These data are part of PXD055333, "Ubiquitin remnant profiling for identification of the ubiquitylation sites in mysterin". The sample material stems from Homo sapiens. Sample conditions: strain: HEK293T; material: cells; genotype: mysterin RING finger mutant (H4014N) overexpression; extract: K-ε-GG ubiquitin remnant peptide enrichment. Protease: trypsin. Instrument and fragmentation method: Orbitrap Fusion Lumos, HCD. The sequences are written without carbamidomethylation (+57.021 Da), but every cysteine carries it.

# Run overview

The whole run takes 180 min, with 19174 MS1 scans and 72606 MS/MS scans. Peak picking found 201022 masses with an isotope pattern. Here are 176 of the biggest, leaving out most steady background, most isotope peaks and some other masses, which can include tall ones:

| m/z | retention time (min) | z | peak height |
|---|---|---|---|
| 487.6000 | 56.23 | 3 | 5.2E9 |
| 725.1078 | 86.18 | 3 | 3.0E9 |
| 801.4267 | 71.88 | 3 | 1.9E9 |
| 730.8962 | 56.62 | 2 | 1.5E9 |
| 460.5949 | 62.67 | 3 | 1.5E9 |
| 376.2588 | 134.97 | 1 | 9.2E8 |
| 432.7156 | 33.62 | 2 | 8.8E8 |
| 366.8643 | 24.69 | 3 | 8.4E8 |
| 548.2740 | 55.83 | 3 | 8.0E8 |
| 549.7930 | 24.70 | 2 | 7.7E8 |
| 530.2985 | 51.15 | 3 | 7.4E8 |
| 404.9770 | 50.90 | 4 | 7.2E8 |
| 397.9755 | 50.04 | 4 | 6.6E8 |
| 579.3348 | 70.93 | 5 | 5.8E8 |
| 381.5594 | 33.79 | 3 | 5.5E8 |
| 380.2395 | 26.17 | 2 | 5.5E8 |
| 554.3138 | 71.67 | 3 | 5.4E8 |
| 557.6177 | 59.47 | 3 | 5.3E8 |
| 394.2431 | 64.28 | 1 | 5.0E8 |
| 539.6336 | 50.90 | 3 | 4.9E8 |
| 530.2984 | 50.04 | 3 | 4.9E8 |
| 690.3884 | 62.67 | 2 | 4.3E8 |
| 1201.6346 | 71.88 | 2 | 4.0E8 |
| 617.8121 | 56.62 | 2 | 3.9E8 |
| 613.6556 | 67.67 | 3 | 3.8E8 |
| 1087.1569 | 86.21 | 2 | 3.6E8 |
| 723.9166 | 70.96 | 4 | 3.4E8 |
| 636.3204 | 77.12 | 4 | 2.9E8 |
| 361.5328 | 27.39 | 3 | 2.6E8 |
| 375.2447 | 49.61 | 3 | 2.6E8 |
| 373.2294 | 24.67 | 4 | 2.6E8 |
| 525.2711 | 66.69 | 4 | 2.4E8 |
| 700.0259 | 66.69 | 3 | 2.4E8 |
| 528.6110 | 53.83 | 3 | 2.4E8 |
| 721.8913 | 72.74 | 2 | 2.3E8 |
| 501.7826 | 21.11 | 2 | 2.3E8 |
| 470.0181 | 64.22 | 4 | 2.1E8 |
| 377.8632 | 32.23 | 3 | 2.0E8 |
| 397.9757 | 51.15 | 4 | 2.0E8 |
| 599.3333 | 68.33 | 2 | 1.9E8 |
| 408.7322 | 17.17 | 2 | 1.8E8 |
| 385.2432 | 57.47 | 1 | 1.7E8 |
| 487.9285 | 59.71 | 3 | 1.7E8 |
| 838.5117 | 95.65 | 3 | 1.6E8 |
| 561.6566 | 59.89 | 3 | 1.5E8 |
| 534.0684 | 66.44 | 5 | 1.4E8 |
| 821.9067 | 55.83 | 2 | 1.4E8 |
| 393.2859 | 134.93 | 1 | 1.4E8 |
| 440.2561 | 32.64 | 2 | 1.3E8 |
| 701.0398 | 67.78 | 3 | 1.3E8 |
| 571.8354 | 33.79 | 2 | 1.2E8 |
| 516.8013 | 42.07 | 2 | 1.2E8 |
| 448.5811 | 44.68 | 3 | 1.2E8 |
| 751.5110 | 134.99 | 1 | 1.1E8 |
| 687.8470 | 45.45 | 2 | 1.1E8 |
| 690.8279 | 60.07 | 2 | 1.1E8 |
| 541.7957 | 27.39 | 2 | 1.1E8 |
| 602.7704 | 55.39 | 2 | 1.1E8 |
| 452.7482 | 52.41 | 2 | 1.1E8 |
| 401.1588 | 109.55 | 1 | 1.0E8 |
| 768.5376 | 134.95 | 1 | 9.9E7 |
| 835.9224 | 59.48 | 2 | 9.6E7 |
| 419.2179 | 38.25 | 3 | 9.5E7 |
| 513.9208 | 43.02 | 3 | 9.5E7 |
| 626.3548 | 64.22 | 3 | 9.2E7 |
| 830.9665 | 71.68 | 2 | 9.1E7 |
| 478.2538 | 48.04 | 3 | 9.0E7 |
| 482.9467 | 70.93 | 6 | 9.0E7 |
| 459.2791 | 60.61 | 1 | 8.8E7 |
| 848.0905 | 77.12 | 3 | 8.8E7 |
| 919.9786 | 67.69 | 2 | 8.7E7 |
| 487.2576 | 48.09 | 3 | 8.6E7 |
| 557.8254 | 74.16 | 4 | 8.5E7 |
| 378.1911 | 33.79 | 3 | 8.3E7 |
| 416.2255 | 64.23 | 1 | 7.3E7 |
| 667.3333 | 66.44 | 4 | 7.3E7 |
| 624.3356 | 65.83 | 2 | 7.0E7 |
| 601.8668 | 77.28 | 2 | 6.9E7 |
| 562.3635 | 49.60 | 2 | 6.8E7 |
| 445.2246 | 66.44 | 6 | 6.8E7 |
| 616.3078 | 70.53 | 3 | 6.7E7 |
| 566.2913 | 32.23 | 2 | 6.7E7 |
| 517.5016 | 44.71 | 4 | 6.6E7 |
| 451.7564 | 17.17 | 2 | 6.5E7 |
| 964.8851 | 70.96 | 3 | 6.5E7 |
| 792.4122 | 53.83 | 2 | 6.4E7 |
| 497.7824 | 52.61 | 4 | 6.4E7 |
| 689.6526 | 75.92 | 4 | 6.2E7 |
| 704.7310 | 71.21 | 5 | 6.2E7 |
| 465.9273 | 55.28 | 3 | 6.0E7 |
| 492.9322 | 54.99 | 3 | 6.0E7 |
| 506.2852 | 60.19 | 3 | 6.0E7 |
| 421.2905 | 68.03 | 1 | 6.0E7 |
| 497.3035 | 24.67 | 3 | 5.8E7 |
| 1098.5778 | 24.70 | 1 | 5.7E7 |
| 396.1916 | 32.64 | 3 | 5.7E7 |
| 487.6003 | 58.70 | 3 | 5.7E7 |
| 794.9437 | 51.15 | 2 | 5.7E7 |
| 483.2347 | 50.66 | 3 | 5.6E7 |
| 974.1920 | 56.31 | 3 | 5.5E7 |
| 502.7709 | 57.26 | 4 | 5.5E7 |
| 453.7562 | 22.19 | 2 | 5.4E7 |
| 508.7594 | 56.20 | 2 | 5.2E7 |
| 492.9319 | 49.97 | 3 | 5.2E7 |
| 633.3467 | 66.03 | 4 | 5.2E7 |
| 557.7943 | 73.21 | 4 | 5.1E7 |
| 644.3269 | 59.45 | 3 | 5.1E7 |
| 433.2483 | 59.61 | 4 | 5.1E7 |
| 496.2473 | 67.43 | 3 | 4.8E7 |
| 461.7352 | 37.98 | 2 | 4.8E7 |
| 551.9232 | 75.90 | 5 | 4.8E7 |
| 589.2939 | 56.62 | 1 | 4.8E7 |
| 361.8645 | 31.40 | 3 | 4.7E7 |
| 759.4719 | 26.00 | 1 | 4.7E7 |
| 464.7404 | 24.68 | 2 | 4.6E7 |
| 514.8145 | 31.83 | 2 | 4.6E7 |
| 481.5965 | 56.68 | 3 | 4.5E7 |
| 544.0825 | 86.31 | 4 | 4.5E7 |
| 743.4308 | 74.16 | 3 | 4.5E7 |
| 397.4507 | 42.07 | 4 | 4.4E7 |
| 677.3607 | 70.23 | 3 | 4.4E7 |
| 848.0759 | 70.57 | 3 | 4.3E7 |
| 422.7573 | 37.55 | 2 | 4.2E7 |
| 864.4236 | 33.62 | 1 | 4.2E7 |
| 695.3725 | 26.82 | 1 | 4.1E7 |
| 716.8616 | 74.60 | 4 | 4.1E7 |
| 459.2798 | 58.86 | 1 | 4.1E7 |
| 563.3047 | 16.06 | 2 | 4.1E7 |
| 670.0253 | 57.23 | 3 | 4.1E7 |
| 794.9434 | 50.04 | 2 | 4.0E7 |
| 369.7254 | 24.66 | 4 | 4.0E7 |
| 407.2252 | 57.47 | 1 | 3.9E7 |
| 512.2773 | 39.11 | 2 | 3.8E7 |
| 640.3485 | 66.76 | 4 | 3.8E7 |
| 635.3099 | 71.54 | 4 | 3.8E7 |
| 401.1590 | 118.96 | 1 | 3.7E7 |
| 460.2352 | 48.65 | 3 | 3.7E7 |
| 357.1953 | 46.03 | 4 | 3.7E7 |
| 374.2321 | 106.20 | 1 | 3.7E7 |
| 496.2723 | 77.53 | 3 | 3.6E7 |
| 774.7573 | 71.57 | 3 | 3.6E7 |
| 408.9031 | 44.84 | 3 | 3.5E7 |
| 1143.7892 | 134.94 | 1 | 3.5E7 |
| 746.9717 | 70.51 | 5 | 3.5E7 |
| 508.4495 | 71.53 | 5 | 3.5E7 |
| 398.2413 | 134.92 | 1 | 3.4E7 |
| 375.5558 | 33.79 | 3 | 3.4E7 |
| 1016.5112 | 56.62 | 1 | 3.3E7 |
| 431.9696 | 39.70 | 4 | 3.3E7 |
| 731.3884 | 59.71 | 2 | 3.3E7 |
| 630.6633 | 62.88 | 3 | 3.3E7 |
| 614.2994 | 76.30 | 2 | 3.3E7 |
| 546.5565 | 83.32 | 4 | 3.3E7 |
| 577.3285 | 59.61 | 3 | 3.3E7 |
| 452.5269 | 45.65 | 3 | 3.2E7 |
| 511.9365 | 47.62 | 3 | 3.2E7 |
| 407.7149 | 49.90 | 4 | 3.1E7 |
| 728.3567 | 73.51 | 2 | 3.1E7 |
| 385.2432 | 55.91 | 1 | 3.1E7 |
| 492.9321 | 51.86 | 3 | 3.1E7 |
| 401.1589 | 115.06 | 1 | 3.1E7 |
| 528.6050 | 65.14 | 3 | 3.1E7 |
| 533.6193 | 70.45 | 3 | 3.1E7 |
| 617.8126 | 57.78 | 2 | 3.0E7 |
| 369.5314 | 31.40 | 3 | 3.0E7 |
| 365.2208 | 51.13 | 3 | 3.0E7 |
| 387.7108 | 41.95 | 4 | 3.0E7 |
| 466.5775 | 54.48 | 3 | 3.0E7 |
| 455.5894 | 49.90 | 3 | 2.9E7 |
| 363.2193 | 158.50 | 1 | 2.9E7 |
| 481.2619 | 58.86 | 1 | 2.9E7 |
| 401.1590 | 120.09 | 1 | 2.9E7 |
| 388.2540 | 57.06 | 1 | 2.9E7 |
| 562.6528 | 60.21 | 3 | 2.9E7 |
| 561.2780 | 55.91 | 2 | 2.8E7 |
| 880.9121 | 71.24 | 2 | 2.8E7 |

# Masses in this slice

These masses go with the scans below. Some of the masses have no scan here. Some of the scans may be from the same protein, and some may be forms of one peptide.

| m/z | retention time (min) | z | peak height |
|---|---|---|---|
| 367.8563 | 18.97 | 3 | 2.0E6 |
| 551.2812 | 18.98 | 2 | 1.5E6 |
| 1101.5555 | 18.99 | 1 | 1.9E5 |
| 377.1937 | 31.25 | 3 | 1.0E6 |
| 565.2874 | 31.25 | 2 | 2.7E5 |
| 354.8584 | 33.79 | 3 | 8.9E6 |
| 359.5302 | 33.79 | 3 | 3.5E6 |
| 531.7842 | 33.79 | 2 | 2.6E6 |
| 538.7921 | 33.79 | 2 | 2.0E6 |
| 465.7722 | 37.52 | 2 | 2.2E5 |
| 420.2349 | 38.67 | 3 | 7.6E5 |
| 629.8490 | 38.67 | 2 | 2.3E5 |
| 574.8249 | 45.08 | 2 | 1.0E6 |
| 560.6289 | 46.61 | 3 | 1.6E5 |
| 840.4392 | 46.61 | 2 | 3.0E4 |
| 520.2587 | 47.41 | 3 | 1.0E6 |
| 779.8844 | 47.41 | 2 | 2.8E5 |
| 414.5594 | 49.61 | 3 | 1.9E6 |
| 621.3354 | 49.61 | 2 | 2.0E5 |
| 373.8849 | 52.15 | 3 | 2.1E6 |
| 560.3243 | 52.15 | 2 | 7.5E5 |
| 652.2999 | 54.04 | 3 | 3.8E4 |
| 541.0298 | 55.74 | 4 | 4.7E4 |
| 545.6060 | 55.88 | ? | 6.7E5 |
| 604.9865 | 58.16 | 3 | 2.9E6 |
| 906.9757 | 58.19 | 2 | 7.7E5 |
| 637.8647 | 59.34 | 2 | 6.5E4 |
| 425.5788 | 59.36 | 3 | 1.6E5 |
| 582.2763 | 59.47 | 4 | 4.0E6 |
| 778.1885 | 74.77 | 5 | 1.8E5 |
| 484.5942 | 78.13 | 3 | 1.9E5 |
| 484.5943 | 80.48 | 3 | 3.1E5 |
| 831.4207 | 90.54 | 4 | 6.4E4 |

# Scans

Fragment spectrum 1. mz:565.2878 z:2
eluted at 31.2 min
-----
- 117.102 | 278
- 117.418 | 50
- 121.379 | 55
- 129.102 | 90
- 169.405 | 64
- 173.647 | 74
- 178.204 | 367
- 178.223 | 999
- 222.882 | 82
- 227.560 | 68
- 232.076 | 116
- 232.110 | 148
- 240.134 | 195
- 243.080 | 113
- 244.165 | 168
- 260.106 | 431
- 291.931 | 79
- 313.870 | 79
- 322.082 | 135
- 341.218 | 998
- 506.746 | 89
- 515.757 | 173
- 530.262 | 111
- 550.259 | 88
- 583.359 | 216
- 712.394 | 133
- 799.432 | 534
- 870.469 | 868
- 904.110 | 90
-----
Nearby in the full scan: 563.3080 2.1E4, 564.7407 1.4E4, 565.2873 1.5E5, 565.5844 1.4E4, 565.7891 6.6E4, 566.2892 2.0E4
Annotation: 244.165 is y2, 341.218 is y3, 583.359 is y4, 712.394 is y5, 799.432 is y6, 870.469 is y7, 515.757 is y8++, 260.106 is b2, 129.102 is y1-H2O, 506.746 is y8-H2O++, 232.110 is a2, 232.076 is CA internal, 530.262 is ASEK(gg) internal
Best candidate: VCASEK(gg)PPK (0.99)
Protein: Ubiquitin carboxyl-terminal hydrolase 5 (USP5, P45974)

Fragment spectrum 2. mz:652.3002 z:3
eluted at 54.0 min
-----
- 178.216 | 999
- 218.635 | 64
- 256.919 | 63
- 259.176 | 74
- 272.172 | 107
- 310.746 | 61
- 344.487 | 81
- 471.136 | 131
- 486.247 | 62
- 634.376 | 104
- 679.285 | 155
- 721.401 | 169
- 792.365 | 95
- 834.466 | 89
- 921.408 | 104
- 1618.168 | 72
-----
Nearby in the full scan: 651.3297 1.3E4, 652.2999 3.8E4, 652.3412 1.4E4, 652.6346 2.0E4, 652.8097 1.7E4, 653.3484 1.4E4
Annotation: 679.285 is y5, 792.365 is b6, 921.408 is b7
Best candidate: TDK(gg)TMTELEIDM(ox)NQR (0.60)
Protein: Ubiquitin carboxyl-terminal hydrolase 5 (USP5, P45974), if the peptide is right

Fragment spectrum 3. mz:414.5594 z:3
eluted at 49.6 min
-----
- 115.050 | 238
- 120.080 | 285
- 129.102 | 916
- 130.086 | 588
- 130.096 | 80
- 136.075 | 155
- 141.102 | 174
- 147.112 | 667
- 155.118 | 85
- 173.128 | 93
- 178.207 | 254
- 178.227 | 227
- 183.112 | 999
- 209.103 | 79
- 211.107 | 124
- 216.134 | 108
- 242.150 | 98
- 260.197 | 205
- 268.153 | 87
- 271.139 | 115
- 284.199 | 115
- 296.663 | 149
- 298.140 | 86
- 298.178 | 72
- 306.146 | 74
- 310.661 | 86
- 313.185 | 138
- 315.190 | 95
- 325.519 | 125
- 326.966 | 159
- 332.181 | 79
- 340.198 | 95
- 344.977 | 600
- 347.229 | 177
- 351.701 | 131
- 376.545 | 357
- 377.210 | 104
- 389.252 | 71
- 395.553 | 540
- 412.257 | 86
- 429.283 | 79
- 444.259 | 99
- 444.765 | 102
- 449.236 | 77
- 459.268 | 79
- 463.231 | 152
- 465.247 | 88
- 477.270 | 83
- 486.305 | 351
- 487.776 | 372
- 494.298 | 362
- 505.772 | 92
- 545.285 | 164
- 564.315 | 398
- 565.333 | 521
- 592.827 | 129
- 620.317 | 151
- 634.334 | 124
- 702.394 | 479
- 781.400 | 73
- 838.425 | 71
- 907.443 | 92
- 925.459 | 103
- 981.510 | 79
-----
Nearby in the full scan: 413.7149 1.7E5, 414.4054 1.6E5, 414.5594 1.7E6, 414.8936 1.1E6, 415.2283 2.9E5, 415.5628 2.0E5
Annotation: 147.112 is y1, 260.197 is y2, 347.229 is y3, 494.298 is y4, 565.333 is y5, 702.394 is y6, 351.701 is y6++, 211.107 is b2, 298.140 is b3, 129.102 is y1-H2O, 130.086 is y1-NH3, 477.270 is y4-NH3, 183.112 is a2, 306.146 is AFS internal, 120.080 is F immonium
Best candidate: (pyro)-QVSK(gg)HAFSLK (0.99)
Protein: Ubiquitin carboxyl-terminal hydrolase 5 (USP5, P45974)

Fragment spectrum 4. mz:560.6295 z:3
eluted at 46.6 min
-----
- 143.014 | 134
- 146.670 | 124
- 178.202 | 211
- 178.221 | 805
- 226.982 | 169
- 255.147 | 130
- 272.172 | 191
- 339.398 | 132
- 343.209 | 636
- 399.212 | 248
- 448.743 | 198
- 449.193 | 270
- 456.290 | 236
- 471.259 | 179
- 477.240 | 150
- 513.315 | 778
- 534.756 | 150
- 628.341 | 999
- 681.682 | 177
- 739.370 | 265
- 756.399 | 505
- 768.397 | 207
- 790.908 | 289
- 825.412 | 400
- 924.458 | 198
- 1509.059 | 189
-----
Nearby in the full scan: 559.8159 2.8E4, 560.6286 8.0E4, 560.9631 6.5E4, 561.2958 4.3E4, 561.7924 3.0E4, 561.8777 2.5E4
Annotation: 272.172 is y2, 343.209 is y3, 456.290 is y4, 513.315 is y5, 628.341 is y6, 756.399 is y7, 790.908 is y13++, 825.412 is b6, 255.147 is y2-NH3, 739.370 is y7-NH3, 471.259 is K(gg)EV internal
Best candidate: VPEQK(gg)EVQDGIAPR (0.99)
Protein: Ubiquitin carboxyl-terminal hydrolase 5 (USP5, P45974)

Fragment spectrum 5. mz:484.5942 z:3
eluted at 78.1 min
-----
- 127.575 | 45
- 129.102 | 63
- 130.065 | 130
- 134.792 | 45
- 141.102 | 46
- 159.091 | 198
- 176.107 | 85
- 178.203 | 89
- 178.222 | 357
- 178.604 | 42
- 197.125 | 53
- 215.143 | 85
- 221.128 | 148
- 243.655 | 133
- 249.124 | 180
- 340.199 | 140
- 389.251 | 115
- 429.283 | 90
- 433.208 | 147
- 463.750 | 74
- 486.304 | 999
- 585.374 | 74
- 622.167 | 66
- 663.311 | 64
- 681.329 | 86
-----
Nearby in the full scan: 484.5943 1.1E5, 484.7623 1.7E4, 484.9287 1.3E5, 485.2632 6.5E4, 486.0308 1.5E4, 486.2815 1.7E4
Annotation: 389.251 is y2, 486.304 is y3, 243.655 is y3++, 585.374 is y4, 249.124 is b2, 681.329 is b6, 129.102 is y1-H2O, 663.311 is b6-H2O, 221.128 is a2, 340.199 is PK(gg) internal, 433.208 is FGLD internal, 159.091 is W immonium
Best candidate: FTFGLDWVPK(gg)K (0.95)
Protein: Ubiquitin carboxyl-terminal hydrolase 5 (USP5, P45974) (or a close relative)

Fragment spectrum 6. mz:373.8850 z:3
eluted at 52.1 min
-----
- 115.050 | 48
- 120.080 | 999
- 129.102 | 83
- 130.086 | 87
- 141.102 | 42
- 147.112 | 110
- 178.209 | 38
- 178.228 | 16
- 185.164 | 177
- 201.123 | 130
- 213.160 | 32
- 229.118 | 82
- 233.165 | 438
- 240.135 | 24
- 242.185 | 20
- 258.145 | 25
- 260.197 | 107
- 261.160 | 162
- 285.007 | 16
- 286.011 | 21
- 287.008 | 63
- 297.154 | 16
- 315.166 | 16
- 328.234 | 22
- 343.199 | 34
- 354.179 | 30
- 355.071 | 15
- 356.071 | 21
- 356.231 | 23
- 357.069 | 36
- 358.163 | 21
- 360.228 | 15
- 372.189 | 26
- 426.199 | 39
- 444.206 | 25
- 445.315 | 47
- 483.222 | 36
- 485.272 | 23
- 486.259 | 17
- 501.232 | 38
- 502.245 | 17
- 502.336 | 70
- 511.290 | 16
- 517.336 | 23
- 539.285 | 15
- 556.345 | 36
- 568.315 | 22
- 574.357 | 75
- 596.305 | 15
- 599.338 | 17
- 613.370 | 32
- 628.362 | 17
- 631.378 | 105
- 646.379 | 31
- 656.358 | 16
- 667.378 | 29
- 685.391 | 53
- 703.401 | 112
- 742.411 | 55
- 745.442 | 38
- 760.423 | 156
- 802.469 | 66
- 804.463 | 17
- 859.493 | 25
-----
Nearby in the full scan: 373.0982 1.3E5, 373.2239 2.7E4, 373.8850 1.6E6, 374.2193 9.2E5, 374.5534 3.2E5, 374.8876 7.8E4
Annotation: 147.112 is y1, 260.197 is y2, 502.336 is y3, 631.378 is y4, 760.423 is y5, 859.493 is y6, 261.160 is b2, 360.228 is b3, 129.102 is y1-H2O, 130.086 is y1-NH3, 242.185 is y2-H2O, 613.370 is y4-H2O, 742.411 is y5-H2O, 233.165 is a2, 185.164 is LV-CO internal, 201.123 is VE-CO internal, 213.160 is LV internal, 229.118 is VE internal, 328.234 is K(gg)I-CO internal, 354.179 is EK(gg)-H2O internal, 356.231 is K(gg)I internal, 358.163 is VEE internal, 372.189 is EK(gg) internal, 483.222 is EEK(gg)-H2O internal, 485.272 is EK(gg)I internal, 501.232 is EEK(gg) internal, 120.080 is F immonium
Best candidate: FLVEEK(gg)IK (0.99)
Protein: Ubiquitin carboxyl-terminal hydrolase 5 (USP5, P45974)

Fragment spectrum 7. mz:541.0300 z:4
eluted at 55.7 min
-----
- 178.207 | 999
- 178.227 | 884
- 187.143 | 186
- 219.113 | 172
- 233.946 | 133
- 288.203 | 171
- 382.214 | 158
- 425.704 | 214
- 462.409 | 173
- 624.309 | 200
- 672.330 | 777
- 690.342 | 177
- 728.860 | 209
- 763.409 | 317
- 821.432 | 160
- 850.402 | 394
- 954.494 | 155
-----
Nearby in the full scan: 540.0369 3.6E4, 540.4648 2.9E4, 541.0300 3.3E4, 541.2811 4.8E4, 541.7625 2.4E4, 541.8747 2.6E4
Annotation: 624.309 is y5, 850.402 is y7, 425.704 is y7++, 672.330 is y11++, 728.860 is y12++
Best candidate: MFK(gg)ALIGK(gg)GHPEFSTNR (0.40)
Protein: Ubiquitin carboxyl-terminal hydrolase 5 (USP5, P45974), if the peptide is right

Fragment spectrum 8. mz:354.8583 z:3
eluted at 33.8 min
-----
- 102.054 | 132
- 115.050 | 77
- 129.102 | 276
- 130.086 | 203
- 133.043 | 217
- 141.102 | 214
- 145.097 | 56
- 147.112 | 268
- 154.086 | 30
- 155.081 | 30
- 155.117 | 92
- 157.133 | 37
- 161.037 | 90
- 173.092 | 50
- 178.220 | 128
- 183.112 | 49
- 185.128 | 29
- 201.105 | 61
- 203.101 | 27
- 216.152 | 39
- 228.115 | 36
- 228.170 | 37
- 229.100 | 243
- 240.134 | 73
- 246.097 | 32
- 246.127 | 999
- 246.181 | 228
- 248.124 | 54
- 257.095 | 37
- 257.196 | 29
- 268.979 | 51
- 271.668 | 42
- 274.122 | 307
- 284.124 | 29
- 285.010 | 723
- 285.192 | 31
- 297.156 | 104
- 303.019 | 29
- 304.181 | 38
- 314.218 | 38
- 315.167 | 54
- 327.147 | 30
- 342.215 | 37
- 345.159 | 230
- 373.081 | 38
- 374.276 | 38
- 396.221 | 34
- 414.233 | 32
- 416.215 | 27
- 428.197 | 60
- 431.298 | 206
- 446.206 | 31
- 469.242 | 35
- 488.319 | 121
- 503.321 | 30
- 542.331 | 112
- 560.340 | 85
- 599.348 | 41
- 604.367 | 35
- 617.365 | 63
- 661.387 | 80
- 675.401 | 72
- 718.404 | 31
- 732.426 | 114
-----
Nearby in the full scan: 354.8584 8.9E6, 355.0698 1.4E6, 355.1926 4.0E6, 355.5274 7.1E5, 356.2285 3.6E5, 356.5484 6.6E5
Annotation: 147.112 is y1, 246.181 is y2, 488.319 is y3, 617.365 is y4, 718.404 is y5, 274.122 is b2, 345.159 is b3, 446.206 is b4, 129.102 is y1-H2O, 130.086 is y1-NH3, 228.170 is y2-H2O, 599.348 is y4-H2O, 327.147 is b3-H2O, 428.197 is b4-H2O, 133.043 is a1, 246.127 is a2, 145.097 is AT-CO internal, 155.081 is AT-H2O internal, 157.133 is LA-CO internal, 173.092 is AT internal, 185.128 is LA internal, 314.218 is K(gg)V-CO internal, 342.215 is K(gg)V internal, 102.054 is E immonium
Best candidate: CLATEK(gg)VK (0.99)
Protein: Ubiquitin carboxyl-terminal hydrolase 5 (USP5, P45974)

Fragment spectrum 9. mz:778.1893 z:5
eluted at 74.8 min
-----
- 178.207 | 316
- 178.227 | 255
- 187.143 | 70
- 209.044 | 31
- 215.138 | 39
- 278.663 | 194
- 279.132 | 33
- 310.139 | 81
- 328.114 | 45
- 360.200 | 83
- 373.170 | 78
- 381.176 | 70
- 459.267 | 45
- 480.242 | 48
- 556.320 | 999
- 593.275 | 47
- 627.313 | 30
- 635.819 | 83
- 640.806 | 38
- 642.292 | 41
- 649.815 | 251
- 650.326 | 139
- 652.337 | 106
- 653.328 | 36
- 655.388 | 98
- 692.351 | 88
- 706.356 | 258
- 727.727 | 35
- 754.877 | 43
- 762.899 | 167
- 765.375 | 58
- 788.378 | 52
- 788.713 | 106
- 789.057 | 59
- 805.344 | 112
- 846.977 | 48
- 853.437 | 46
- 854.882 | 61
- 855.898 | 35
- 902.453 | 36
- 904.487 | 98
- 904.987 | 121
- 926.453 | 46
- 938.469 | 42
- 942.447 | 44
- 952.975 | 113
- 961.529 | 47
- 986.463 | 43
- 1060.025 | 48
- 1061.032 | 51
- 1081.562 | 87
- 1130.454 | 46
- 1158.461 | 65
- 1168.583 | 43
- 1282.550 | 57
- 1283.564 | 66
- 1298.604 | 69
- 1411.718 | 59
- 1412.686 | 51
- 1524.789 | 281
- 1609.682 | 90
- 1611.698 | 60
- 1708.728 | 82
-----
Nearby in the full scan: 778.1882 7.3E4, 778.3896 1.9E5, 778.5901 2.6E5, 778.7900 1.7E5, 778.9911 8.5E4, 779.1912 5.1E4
Annotation: 938.469 is y7, 926.453 is b7, 1298.604 is b10, 649.815 is b10++, 1411.718 is b11, 706.356 is b11++, 754.877 is b12++, 1168.583 is b20++, 640.806 is b10-H2O++
Best candidate: YTQRVDYIMQLPVPM(ox)DAALNK(gg)EELLEYEEKK (0.30); else YTQRVDYIMQLPVPM(ox)DAALNKEELLEYEEK(gg)K (0.15); else YTQRVDYIMQLPVPM(ox)DAALNKEELLEYEEKK(gg) (0.10)
Positional isomers that this scan does not fully resolve.
Protein: Ubiquitin carboxyl-terminal hydrolase 5 (USP5, P45974), if the peptide is right

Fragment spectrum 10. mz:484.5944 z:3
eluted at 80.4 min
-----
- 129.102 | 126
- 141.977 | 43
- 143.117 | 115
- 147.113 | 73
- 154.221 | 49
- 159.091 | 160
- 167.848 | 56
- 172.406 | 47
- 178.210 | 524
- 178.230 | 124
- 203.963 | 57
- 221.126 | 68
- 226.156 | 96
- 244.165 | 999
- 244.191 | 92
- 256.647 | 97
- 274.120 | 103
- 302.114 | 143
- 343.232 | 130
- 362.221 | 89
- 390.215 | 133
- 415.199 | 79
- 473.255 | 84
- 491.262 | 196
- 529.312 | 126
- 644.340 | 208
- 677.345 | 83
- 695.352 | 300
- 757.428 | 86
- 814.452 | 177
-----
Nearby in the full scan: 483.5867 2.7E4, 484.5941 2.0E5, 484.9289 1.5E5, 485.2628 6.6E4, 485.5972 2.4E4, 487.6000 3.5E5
Annotation: 147.113 is y1, 244.165 is y2, 343.232 is y3, 529.312 is y4, 644.340 is y5, 757.428 is y6, 814.452 is y7, 390.215 is b2, 491.262 is b3, 695.352 is b5, 129.102 is y1-H2O, 226.156 is y2-H2O, 256.647 is y4-NH3++, 473.255 is b3-H2O, 677.345 is b5-H2O, 362.221 is a2, 274.120 is DW-CO internal, 302.114 is DW internal, 415.199 is LDW internal, 159.091 is W immonium
Best candidate: K(gg)FTFGLDWVPK (0.99)
Protein: Ubiquitin carboxyl-terminal hydrolase 5 (USP5, P45974) (or a close relative)

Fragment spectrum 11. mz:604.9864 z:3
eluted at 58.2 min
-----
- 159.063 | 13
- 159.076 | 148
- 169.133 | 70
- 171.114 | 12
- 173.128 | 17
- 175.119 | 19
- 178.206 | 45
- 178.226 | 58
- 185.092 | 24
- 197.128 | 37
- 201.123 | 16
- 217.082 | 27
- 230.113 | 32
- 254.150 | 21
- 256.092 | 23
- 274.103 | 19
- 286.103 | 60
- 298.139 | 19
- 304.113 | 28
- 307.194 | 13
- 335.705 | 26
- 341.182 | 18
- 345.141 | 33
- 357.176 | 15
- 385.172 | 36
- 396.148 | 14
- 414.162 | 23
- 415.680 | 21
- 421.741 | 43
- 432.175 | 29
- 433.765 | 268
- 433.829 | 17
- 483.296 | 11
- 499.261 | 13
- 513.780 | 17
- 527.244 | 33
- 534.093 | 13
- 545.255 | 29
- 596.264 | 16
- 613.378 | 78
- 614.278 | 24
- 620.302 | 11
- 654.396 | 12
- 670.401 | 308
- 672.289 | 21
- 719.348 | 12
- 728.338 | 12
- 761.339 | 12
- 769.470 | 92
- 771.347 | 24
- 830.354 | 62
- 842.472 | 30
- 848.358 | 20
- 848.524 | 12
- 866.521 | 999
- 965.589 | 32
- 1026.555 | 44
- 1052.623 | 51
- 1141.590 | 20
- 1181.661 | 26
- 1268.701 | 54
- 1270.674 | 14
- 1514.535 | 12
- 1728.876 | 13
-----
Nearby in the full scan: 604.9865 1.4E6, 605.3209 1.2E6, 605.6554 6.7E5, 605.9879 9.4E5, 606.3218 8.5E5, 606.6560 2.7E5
Annotation: 175.119 is y1, 613.378 is y4, 307.194 is y4++, 670.401 is y5, 335.705 is y5++, 769.470 is y6, 866.521 is y7, 433.765 is y7++, 965.589 is y8, 483.296 is y8++, 1052.623 is y9, 1181.661 is y10, 1268.701 is y11, 159.076 is b2, 230.113 is b3, 345.141 is b4, 432.175 is b5, 545.255 is b6, 761.339 is b8, 848.358 is b9, 414.162 is b5-H2O, 527.244 is b6-H2O, 614.278 is b7-H2O, 830.354 is b9-H2O, 169.133 is VP-CO internal, 173.128 is SI-CO internal, 197.128 is VP internal, 201.123 is SI internal, 217.082 is SE internal, 254.150 is PVG internal, 256.092 is ADS-H2O internal, 274.103 is ADS internal, 286.103 is SES-H2O internal, 304.113 is SES internal
Best candidate: SAADSISESVPVGPK(gg)VR (0.99)
Protein: Ubiquitin carboxyl-terminal hydrolase 5 (USP5, P45974)

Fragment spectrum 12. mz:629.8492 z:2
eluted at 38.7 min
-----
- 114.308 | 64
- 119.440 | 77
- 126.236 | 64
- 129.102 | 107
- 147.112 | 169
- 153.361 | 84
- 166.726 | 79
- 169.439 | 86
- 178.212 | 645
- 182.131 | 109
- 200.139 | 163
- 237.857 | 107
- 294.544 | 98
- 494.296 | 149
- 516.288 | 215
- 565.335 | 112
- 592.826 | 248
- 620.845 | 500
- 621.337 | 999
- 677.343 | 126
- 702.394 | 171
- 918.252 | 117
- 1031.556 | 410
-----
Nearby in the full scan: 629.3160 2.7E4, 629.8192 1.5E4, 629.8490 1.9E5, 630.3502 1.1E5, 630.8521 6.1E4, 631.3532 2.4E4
Compared with scan 3, this peptide measures about 17.03 Da heavier. The peaks in common include that scan's y1, y4, y5 and y6.
Annotation: 147.112 is y1, 494.296 is y4, 565.335 is y5, 702.394 is y6, 1031.556 is y8, 516.288 is y8++, 129.102 is y1-H2O, 677.343 is b5-NH3, 200.139 is a2, 620.845 is precursor-H2O++, 621.337 is precursor-NH3++
Best candidate: QVSK(gg)HAFSLK (0.99)
Protein: Ubiquitin carboxyl-terminal hydrolase 5 (USP5, P45974)

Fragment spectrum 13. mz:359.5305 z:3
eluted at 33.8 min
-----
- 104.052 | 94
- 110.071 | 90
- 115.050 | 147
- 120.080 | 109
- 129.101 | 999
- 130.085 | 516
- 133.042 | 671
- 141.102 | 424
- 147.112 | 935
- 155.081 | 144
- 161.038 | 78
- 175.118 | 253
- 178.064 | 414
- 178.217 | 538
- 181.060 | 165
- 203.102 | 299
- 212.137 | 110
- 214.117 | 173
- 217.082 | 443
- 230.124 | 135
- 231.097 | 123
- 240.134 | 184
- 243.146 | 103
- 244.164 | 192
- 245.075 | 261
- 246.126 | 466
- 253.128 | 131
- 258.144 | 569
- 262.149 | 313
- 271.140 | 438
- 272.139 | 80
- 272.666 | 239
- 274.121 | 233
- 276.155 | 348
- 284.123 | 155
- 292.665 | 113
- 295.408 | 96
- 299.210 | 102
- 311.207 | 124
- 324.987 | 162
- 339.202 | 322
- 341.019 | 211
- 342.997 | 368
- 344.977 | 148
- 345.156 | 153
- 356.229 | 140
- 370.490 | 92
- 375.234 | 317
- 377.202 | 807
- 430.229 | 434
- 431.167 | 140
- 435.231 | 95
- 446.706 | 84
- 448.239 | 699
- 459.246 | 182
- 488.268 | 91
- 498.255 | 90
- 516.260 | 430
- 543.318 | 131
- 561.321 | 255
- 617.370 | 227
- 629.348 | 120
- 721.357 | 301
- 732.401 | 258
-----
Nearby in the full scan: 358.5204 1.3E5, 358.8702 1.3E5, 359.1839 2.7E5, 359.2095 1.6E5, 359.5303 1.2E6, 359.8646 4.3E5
Annotation: 147.112 is y1, 276.155 is y2, 377.202 is y3, 448.239 is y4, 561.321 is y5, 721.357 is y6, 356.229 is b2, 516.260 is b3, 629.348 is b4, 129.101 is y1-H2O, 130.085 is y1-NH3, 258.144 is y2-H2O, 430.229 is y4-H2O, 543.318 is y5-H2O, 339.202 is b2-NH3, 488.268 is a3, 345.156 is CLA internal, 133.042 is C(cam) immonium
Best candidate: IK(gg)CLATEK (0.99)
Protein: Ubiquitin carboxyl-terminal hydrolase 5 (USP5, P45974)

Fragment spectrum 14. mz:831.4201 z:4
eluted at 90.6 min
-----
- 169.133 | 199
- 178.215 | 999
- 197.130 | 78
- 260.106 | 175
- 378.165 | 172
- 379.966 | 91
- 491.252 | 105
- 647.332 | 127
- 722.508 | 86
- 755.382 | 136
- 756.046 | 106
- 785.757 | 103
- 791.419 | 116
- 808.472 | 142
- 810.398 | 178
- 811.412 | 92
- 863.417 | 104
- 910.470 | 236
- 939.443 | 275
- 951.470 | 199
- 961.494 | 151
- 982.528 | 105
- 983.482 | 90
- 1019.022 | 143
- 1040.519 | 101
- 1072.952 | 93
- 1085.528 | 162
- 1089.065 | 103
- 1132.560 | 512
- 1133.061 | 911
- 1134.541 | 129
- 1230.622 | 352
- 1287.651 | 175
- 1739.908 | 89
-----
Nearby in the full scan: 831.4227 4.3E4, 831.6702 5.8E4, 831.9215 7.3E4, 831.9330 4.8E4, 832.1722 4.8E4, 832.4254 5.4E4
Annotation: 647.332 is y4, 810.398 is y5, 939.443 is y6, 1132.560 is y18++, 755.382 is y18+++, 1230.622 is y20++, 378.165 is b3, 491.252 is b4, 863.417 is b7, 1287.651 is b11, 1133.061 is y18++ isotope
Best candidate: VDYIMQLPVPMDAALNKEELLEYEEK(gg)K (0.85); else VDYIMQLPVPMDAALNKEELLEYEEKK(gg) (0.05)
Positional isomers that this scan does not fully resolve.
Protein: Ubiquitin carboxyl-terminal hydrolase 5 (USP5, P45974)

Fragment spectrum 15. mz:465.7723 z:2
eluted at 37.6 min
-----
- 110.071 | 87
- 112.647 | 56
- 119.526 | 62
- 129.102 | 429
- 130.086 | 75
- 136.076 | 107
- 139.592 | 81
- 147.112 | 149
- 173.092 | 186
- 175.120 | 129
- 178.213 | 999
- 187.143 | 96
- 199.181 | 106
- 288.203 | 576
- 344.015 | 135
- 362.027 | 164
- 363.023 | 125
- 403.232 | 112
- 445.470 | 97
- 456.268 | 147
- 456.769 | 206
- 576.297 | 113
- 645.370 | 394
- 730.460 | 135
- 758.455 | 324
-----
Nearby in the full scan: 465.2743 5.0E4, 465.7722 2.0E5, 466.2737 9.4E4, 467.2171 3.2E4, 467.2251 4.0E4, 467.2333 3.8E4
Annotation: 175.120 is y1, 288.203 is y2, 403.232 is y3, 645.370 is y4, 758.455 is y5, 173.092 is b2, 456.769 is precursor-H2O++
Best candidate: ATIK(gg)DIR (0.90); else ATIK(gg)DLR (0.05)
Leucine and isoleucine cannot be told apart here.
Protein: Isoform 2 of 5'-AMP-activated protein kinase catalytic subunit alpha-1 (PRKAA1, Q13131-2) (or a close relative)

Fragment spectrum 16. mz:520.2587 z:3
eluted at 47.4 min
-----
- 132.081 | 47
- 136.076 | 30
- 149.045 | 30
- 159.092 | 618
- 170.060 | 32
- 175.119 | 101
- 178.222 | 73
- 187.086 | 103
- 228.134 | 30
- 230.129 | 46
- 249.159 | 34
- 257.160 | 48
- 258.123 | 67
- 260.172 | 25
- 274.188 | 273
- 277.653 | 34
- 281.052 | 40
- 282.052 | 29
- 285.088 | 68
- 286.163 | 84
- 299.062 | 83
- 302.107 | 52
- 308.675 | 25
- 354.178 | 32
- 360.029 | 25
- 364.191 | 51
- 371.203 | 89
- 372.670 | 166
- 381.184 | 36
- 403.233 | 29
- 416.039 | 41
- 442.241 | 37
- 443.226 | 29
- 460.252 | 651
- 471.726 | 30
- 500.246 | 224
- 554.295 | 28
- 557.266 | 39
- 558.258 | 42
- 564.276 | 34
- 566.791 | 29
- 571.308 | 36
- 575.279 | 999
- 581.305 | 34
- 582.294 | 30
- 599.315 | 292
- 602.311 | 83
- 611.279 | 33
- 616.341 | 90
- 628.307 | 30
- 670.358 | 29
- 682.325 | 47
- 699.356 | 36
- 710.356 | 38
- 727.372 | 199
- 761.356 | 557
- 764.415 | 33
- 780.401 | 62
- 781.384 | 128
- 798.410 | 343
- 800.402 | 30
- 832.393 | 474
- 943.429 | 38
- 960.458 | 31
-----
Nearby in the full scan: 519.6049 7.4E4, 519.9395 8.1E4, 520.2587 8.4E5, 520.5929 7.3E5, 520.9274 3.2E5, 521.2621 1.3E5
Annotation: 175.119 is y1, 274.188 is y2, 403.233 is y3, 460.252 is y4, 575.279 is y5, 761.356 is y6, 381.184 is y6++, 832.393 is y7, 960.458 is y8, 371.203 is b2, 500.246 is b3, 599.315 is b4, 727.372 is b5, 364.191 is b5++, 798.410 is b6, 257.160 is y2-NH3, 442.241 is y4-H2O, 443.226 is y4-NH3, 557.266 is y5-H2O, 558.258 is y5-NH3, 372.670 is y6-NH3++, 943.429 is y8-NH3, 471.726 is y8-H2O++, 354.178 is b2-NH3, 581.305 is b4-H2O, 582.294 is b4-NH3, 780.401 is b6-H2O, 781.384 is b6-NH3, 228.134 is VQ internal, 230.129 is AW-CO internal, 258.123 is AW internal, 159.092 is W immonium
Best candidate: K(gg)QEVQAWDGEVR (0.99)
Protein: Ubiquitin carboxyl-terminal hydrolase 5 (USP5, P45974)

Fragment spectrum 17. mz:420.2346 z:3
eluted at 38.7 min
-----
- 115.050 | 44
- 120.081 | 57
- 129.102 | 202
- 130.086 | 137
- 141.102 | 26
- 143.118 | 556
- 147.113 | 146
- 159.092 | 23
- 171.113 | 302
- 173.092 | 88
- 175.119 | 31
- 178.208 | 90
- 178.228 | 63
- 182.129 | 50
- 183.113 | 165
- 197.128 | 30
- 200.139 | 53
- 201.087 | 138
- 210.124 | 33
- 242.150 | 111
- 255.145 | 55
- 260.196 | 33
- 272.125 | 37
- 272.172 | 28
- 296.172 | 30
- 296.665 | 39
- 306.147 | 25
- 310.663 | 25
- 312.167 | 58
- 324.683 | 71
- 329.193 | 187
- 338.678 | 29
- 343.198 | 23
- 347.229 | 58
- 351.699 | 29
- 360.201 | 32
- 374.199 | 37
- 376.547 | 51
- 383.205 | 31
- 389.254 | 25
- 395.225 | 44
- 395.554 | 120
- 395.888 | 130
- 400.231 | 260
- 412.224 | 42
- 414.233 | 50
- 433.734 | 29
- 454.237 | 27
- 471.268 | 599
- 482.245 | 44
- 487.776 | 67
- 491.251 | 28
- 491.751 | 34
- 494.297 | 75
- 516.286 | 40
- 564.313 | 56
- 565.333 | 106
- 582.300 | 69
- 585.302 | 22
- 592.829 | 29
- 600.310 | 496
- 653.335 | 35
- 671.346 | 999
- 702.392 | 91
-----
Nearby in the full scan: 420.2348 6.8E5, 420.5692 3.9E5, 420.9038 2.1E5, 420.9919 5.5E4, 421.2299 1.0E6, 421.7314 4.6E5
The same neutral mass as scan 12, in a different charge state and at about the same time. The peaks in common include that scan's y1, y4, y5, y6 and y8++.
Annotation: 147.113 is y1, 260.196 is y2, 347.229 is y3, 494.297 is y4, 565.333 is y5, 702.392 is y6, 351.699 is y6++, 516.286 is y8++, 383.205 is b6++, 129.102 is y1-H2O, 130.086 is y1-NH3, 210.124 is b2-H2O, 338.678 is b5-H2O++, 374.199 is b6-H2O++, 491.251 is b8-H2O++, 200.139 is a2, 414.233 is precursor-H2O+++, 120.081 is F immonium, 491.751 is b8-H2O++ isotope
Best candidate: QVSK(gg)HAFSLK (0.99)
Protein: Ubiquitin carboxyl-terminal hydrolase 5 (USP5, P45974)
Further peaks fit a co-eluting peptide: GLAEAAGPR (2+), giving 171.113 is b2, 175.119 is y1, 242.150 is b3, 272.172 is y2, 329.193 is y3, 400.231 is y4, 471.268 is y5, 600.310 is y6, 671.346 is y7

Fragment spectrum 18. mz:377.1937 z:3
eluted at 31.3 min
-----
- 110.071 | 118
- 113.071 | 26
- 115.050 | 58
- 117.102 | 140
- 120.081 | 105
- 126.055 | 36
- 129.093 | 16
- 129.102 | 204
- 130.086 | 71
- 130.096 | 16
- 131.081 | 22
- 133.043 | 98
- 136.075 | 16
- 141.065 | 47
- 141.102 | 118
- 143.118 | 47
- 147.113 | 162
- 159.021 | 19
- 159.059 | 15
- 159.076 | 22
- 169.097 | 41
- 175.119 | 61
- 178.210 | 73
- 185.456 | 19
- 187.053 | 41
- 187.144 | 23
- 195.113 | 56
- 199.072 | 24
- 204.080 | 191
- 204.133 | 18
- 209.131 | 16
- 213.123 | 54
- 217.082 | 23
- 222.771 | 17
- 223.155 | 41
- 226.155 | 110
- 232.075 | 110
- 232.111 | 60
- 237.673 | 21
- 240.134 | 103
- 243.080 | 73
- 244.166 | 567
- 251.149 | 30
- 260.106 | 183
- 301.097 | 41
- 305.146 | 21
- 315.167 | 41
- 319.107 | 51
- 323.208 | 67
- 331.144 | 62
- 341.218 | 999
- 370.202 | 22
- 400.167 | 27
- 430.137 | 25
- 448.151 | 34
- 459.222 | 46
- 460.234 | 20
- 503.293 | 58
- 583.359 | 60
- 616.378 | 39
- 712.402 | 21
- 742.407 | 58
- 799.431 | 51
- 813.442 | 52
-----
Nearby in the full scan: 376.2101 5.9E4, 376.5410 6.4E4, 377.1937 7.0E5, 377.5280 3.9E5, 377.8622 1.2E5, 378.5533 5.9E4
Same neutral mass as scan 1, at another charge and at about the same time. Shared peaks include scan 1's b2, y2, y3, y4, y5 and y6.
Annotation: 147.113 is y1, 244.166 is y2, 341.218 is y3, 583.359 is y4, 712.402 is y5, 799.431 is y6, 260.106 is b2, 331.144 is b3, 129.102 is y1-H2O, 130.086 is y1-NH3, 226.155 is y2-H2O, 323.208 is y3-H2O, 400.167 is b4-H2O, 232.111 is a2, 131.081 is AS-CO internal, 141.065 is AS-H2O internal, 159.076 is AS internal, 195.113 is PP internal, 199.072 is SE-H2O internal, 204.080 is CA-CO internal, 217.082 is SE internal, 232.075 is CA internal, 301.097 is CAS-H2O internal, 319.107 is CAS internal, 448.151 is CASE internal, 459.222 is SEK(gg) internal, 133.043 is C(cam) immonium
Best candidate: VCASEK(gg)PPK (0.99)
Protein: Ubiquitin carboxyl-terminal hydrolase 5 (USP5, P45974)

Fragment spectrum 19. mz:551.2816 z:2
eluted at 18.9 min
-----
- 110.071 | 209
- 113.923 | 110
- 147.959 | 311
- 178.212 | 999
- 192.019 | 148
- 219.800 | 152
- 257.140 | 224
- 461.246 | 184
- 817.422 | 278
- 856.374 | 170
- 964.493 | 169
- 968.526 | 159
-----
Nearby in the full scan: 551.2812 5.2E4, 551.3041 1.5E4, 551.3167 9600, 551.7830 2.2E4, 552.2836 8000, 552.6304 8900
Annotation: 461.246 is y4, 817.422 is y6, 964.493 is y7, 257.140 is a2, 110.071 is H immonium
Best candidate: HFNK(gg)TGQR (0.90)
Protein: Ubiquitin carboxyl-terminal hydrolase 5 (USP5, P45974)

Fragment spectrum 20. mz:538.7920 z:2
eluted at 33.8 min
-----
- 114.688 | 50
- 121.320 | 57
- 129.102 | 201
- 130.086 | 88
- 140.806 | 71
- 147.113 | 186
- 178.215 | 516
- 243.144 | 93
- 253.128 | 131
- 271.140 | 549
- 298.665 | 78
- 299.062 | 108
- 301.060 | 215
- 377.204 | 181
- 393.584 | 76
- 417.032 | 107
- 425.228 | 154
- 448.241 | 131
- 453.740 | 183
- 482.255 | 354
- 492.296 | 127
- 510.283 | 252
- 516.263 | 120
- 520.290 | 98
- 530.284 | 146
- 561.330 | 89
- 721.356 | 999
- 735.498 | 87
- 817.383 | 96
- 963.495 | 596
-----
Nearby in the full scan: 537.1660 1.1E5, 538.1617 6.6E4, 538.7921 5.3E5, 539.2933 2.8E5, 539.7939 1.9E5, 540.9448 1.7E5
The same neutral mass as scan 13, in a different charge state and at about the same time. Recurring here: that scan's b3, y1, y3, y4, y5 and y6.
Annotation: 147.113 is y1, 377.204 is y3, 448.241 is y4, 561.330 is y5, 721.356 is y6, 963.495 is y7, 482.255 is y7++, 516.263 is b3, 129.102 is y1-H2O, 130.086 is y1-NH3, 530.284 is precursor-NH3++
Best candidate: IK(gg)CLATEK (0.99)
Protein: Ubiquitin carboxyl-terminal hydrolase 5 (USP5, P45974)

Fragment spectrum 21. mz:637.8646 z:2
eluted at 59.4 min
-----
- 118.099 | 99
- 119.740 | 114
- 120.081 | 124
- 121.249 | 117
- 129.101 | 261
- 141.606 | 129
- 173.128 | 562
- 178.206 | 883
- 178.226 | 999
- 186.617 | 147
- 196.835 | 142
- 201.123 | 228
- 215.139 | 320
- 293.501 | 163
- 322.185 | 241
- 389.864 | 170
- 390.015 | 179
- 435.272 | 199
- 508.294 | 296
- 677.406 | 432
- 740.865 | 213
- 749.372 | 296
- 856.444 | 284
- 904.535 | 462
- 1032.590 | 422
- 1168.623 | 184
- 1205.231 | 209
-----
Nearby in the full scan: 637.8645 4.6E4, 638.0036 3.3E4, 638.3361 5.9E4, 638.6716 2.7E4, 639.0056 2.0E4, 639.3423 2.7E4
Annotation: 322.185 is y2, 435.272 is y3, 677.406 is y4, 904.535 is y6, 1032.590 is y7, 215.139 is a2, 120.081 is F immonium
Best candidate: EIQNLK(gg)LFR (0.99)
Protein: Isoform 2 of 5'-AMP-activated protein kinase catalytic subunit alpha-1 (PRKAA1, Q13131-2) (or a close relative)

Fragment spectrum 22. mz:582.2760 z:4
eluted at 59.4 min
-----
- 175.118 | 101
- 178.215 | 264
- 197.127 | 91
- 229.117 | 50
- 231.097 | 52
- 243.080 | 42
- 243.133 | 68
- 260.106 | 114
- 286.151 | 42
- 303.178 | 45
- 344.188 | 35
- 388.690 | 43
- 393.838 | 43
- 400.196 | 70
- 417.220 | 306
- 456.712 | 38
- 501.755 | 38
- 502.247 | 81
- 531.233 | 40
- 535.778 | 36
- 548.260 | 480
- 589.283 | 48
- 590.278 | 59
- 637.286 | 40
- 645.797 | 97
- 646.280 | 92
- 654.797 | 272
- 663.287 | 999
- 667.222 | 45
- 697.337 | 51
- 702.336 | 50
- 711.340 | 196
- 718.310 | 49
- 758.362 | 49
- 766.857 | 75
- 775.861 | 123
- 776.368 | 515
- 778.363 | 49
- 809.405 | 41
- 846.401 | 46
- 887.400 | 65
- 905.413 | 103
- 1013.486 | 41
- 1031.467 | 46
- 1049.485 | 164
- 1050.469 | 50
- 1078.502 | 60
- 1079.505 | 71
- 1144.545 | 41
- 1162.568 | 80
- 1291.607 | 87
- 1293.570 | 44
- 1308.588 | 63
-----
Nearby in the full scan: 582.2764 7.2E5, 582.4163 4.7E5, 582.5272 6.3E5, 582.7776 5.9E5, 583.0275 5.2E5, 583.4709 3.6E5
Annotation: 175.118 is y1, 303.178 is y2, 417.220 is y3, 548.260 is y4, 663.287 is y5, 776.368 is y6, 388.690 is y6++, 905.413 is y7, 260.106 is b2, 502.247 is b3, 718.310 is b5, 846.401 is b6, 1078.502 is b8, 590.278 is b9++, 1308.588 is b10, 654.797 is b10++, 711.340 is b11++, 775.861 is b12++, 637.286 is b15+++, 286.151 is y2-NH3, 400.196 is y3-NH3, 531.233 is y4-NH3, 758.362 is y6-H2O, 887.400 is y7-H2O, 243.080 is b2-NH3, 645.797 is b10-H2O++, 646.280 is b10-NH3++, 702.336 is b11-H2O++, 766.857 is b12-H2O++, 229.117 is ID internal, 231.097 is TE internal, 243.133 is EL internal, 1079.505 is b8 isotope
Best candidate: MQK(gg)TDKTMTELEIDMNQR (0.80); else MQKTDK(gg)TMTELEIDMNQR (0.15)
Positional isomers that this scan does not fully resolve.
Protein: Ubiquitin carboxyl-terminal hydrolase 5 (USP5, P45974)

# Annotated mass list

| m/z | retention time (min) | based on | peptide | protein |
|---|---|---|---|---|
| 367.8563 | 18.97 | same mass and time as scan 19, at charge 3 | HFNK(gg)TGQR | USP5 |
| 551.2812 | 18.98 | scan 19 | HFNK(gg)TGQR | USP5 |
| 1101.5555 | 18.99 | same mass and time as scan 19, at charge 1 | HFNK(gg)TGQR | USP5 |
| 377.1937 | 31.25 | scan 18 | VCASEK(gg)PPK | USP5 |
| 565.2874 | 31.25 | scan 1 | VCASEK(gg)PPK | USP5 |
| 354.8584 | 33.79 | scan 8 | CLATEK(gg)VK | USP5 |
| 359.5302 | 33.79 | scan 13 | IK(gg)CLATEK | USP5 |
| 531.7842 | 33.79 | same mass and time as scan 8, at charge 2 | CLATEK(gg)VK | USP5 |
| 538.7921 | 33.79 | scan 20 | IK(gg)CLATEK | USP5 |
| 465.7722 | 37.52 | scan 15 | ATIK(gg)DIR | PRKAA1 (or a close relative) |
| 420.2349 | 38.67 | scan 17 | QVSK(gg)HAFSLK | USP5 |
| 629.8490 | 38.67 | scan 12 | QVSK(gg)HAFSLK | USP5 |
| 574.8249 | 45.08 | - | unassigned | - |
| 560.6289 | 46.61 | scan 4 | VPEQK(gg)EVQDGIAPR | USP5 |
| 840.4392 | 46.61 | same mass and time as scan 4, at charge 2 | VPEQK(gg)EVQDGIAPR | USP5 |
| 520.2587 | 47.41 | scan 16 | K(gg)QEVQAWDGEVR | USP5 |
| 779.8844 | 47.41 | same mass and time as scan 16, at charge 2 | K(gg)QEVQAWDGEVR | USP5 |
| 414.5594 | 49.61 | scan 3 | (pyro)-QVSK(gg)HAFSLK | USP5 |
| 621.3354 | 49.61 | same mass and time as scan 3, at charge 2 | (pyro)-QVSK(gg)HAFSLK | USP5 |
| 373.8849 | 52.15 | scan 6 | FLVEEK(gg)IK | USP5 |
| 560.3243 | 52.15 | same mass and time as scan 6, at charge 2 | FLVEEK(gg)IK | USP5 |
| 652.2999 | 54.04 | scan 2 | TDK(gg)TMTELEIDM(ox)NQR (uncertain) | USP5, if the peptide is right |
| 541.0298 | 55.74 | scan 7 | MFK(gg)ALIGK(gg)GHPEFSTNR (only a guess) | USP5, if the peptide is right |
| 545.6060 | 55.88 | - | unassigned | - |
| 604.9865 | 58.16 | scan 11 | SAADSISESVPVGPK(gg)VR | USP5 |
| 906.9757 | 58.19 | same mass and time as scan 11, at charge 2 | SAADSISESVPVGPK(gg)VR | USP5 |
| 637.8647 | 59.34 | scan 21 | EIQNLK(gg)LFR | PRKAA1 (or a close relative) |
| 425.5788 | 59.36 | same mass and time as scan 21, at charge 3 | EIQNLK(gg)LFR | PRKAA1 (or a close relative) |
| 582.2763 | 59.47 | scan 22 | MQK(gg)TDKTMTELEIDMNQR (site uncertain) | USP5 |
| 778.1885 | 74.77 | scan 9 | YTQRVDYIMQLPVPM(ox)DAALNK(gg)EELLEYEEKK (only a guess) | USP5, if the peptide is right |
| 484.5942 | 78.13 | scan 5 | FTFGLDWVPK(gg)K | USP5 (or a close relative) |
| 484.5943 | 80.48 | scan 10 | K(gg)FTFGLDWVPK | USP5 (or a close relative) |
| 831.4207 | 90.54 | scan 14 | VDYIMQLPVPMDAALNKEELLEYEEK(gg)K (site uncertain) | USP5 |

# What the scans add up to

- Scans 1, 3, 4, 5, 6, 8, 10, 11, 12, 13, 14, 16, 17, 18, 19, 20 and 22: 13 peptides of Ubiquitin carboxyl-terminal hydrolase 5 (USP5, P45974). These scans cover residues 61-68, 163-184, 286-303, 402-415, 463-478, 483-509, 575-586, 779-795 and 837-845 of its 858 residues. 2 of the peptides could also come from a close relative. Scans 2, 7 and 9 may belong here too.
- Scans 15 and 21: 2 peptides of Isoform 2 of 5'-AMP-activated protein kinase catalytic subunit alpha-1 (PRKAA1, Q13131-2). These scans cover residues 75-83 and 283-289 of its 574 residues. Each could also come from a close relative.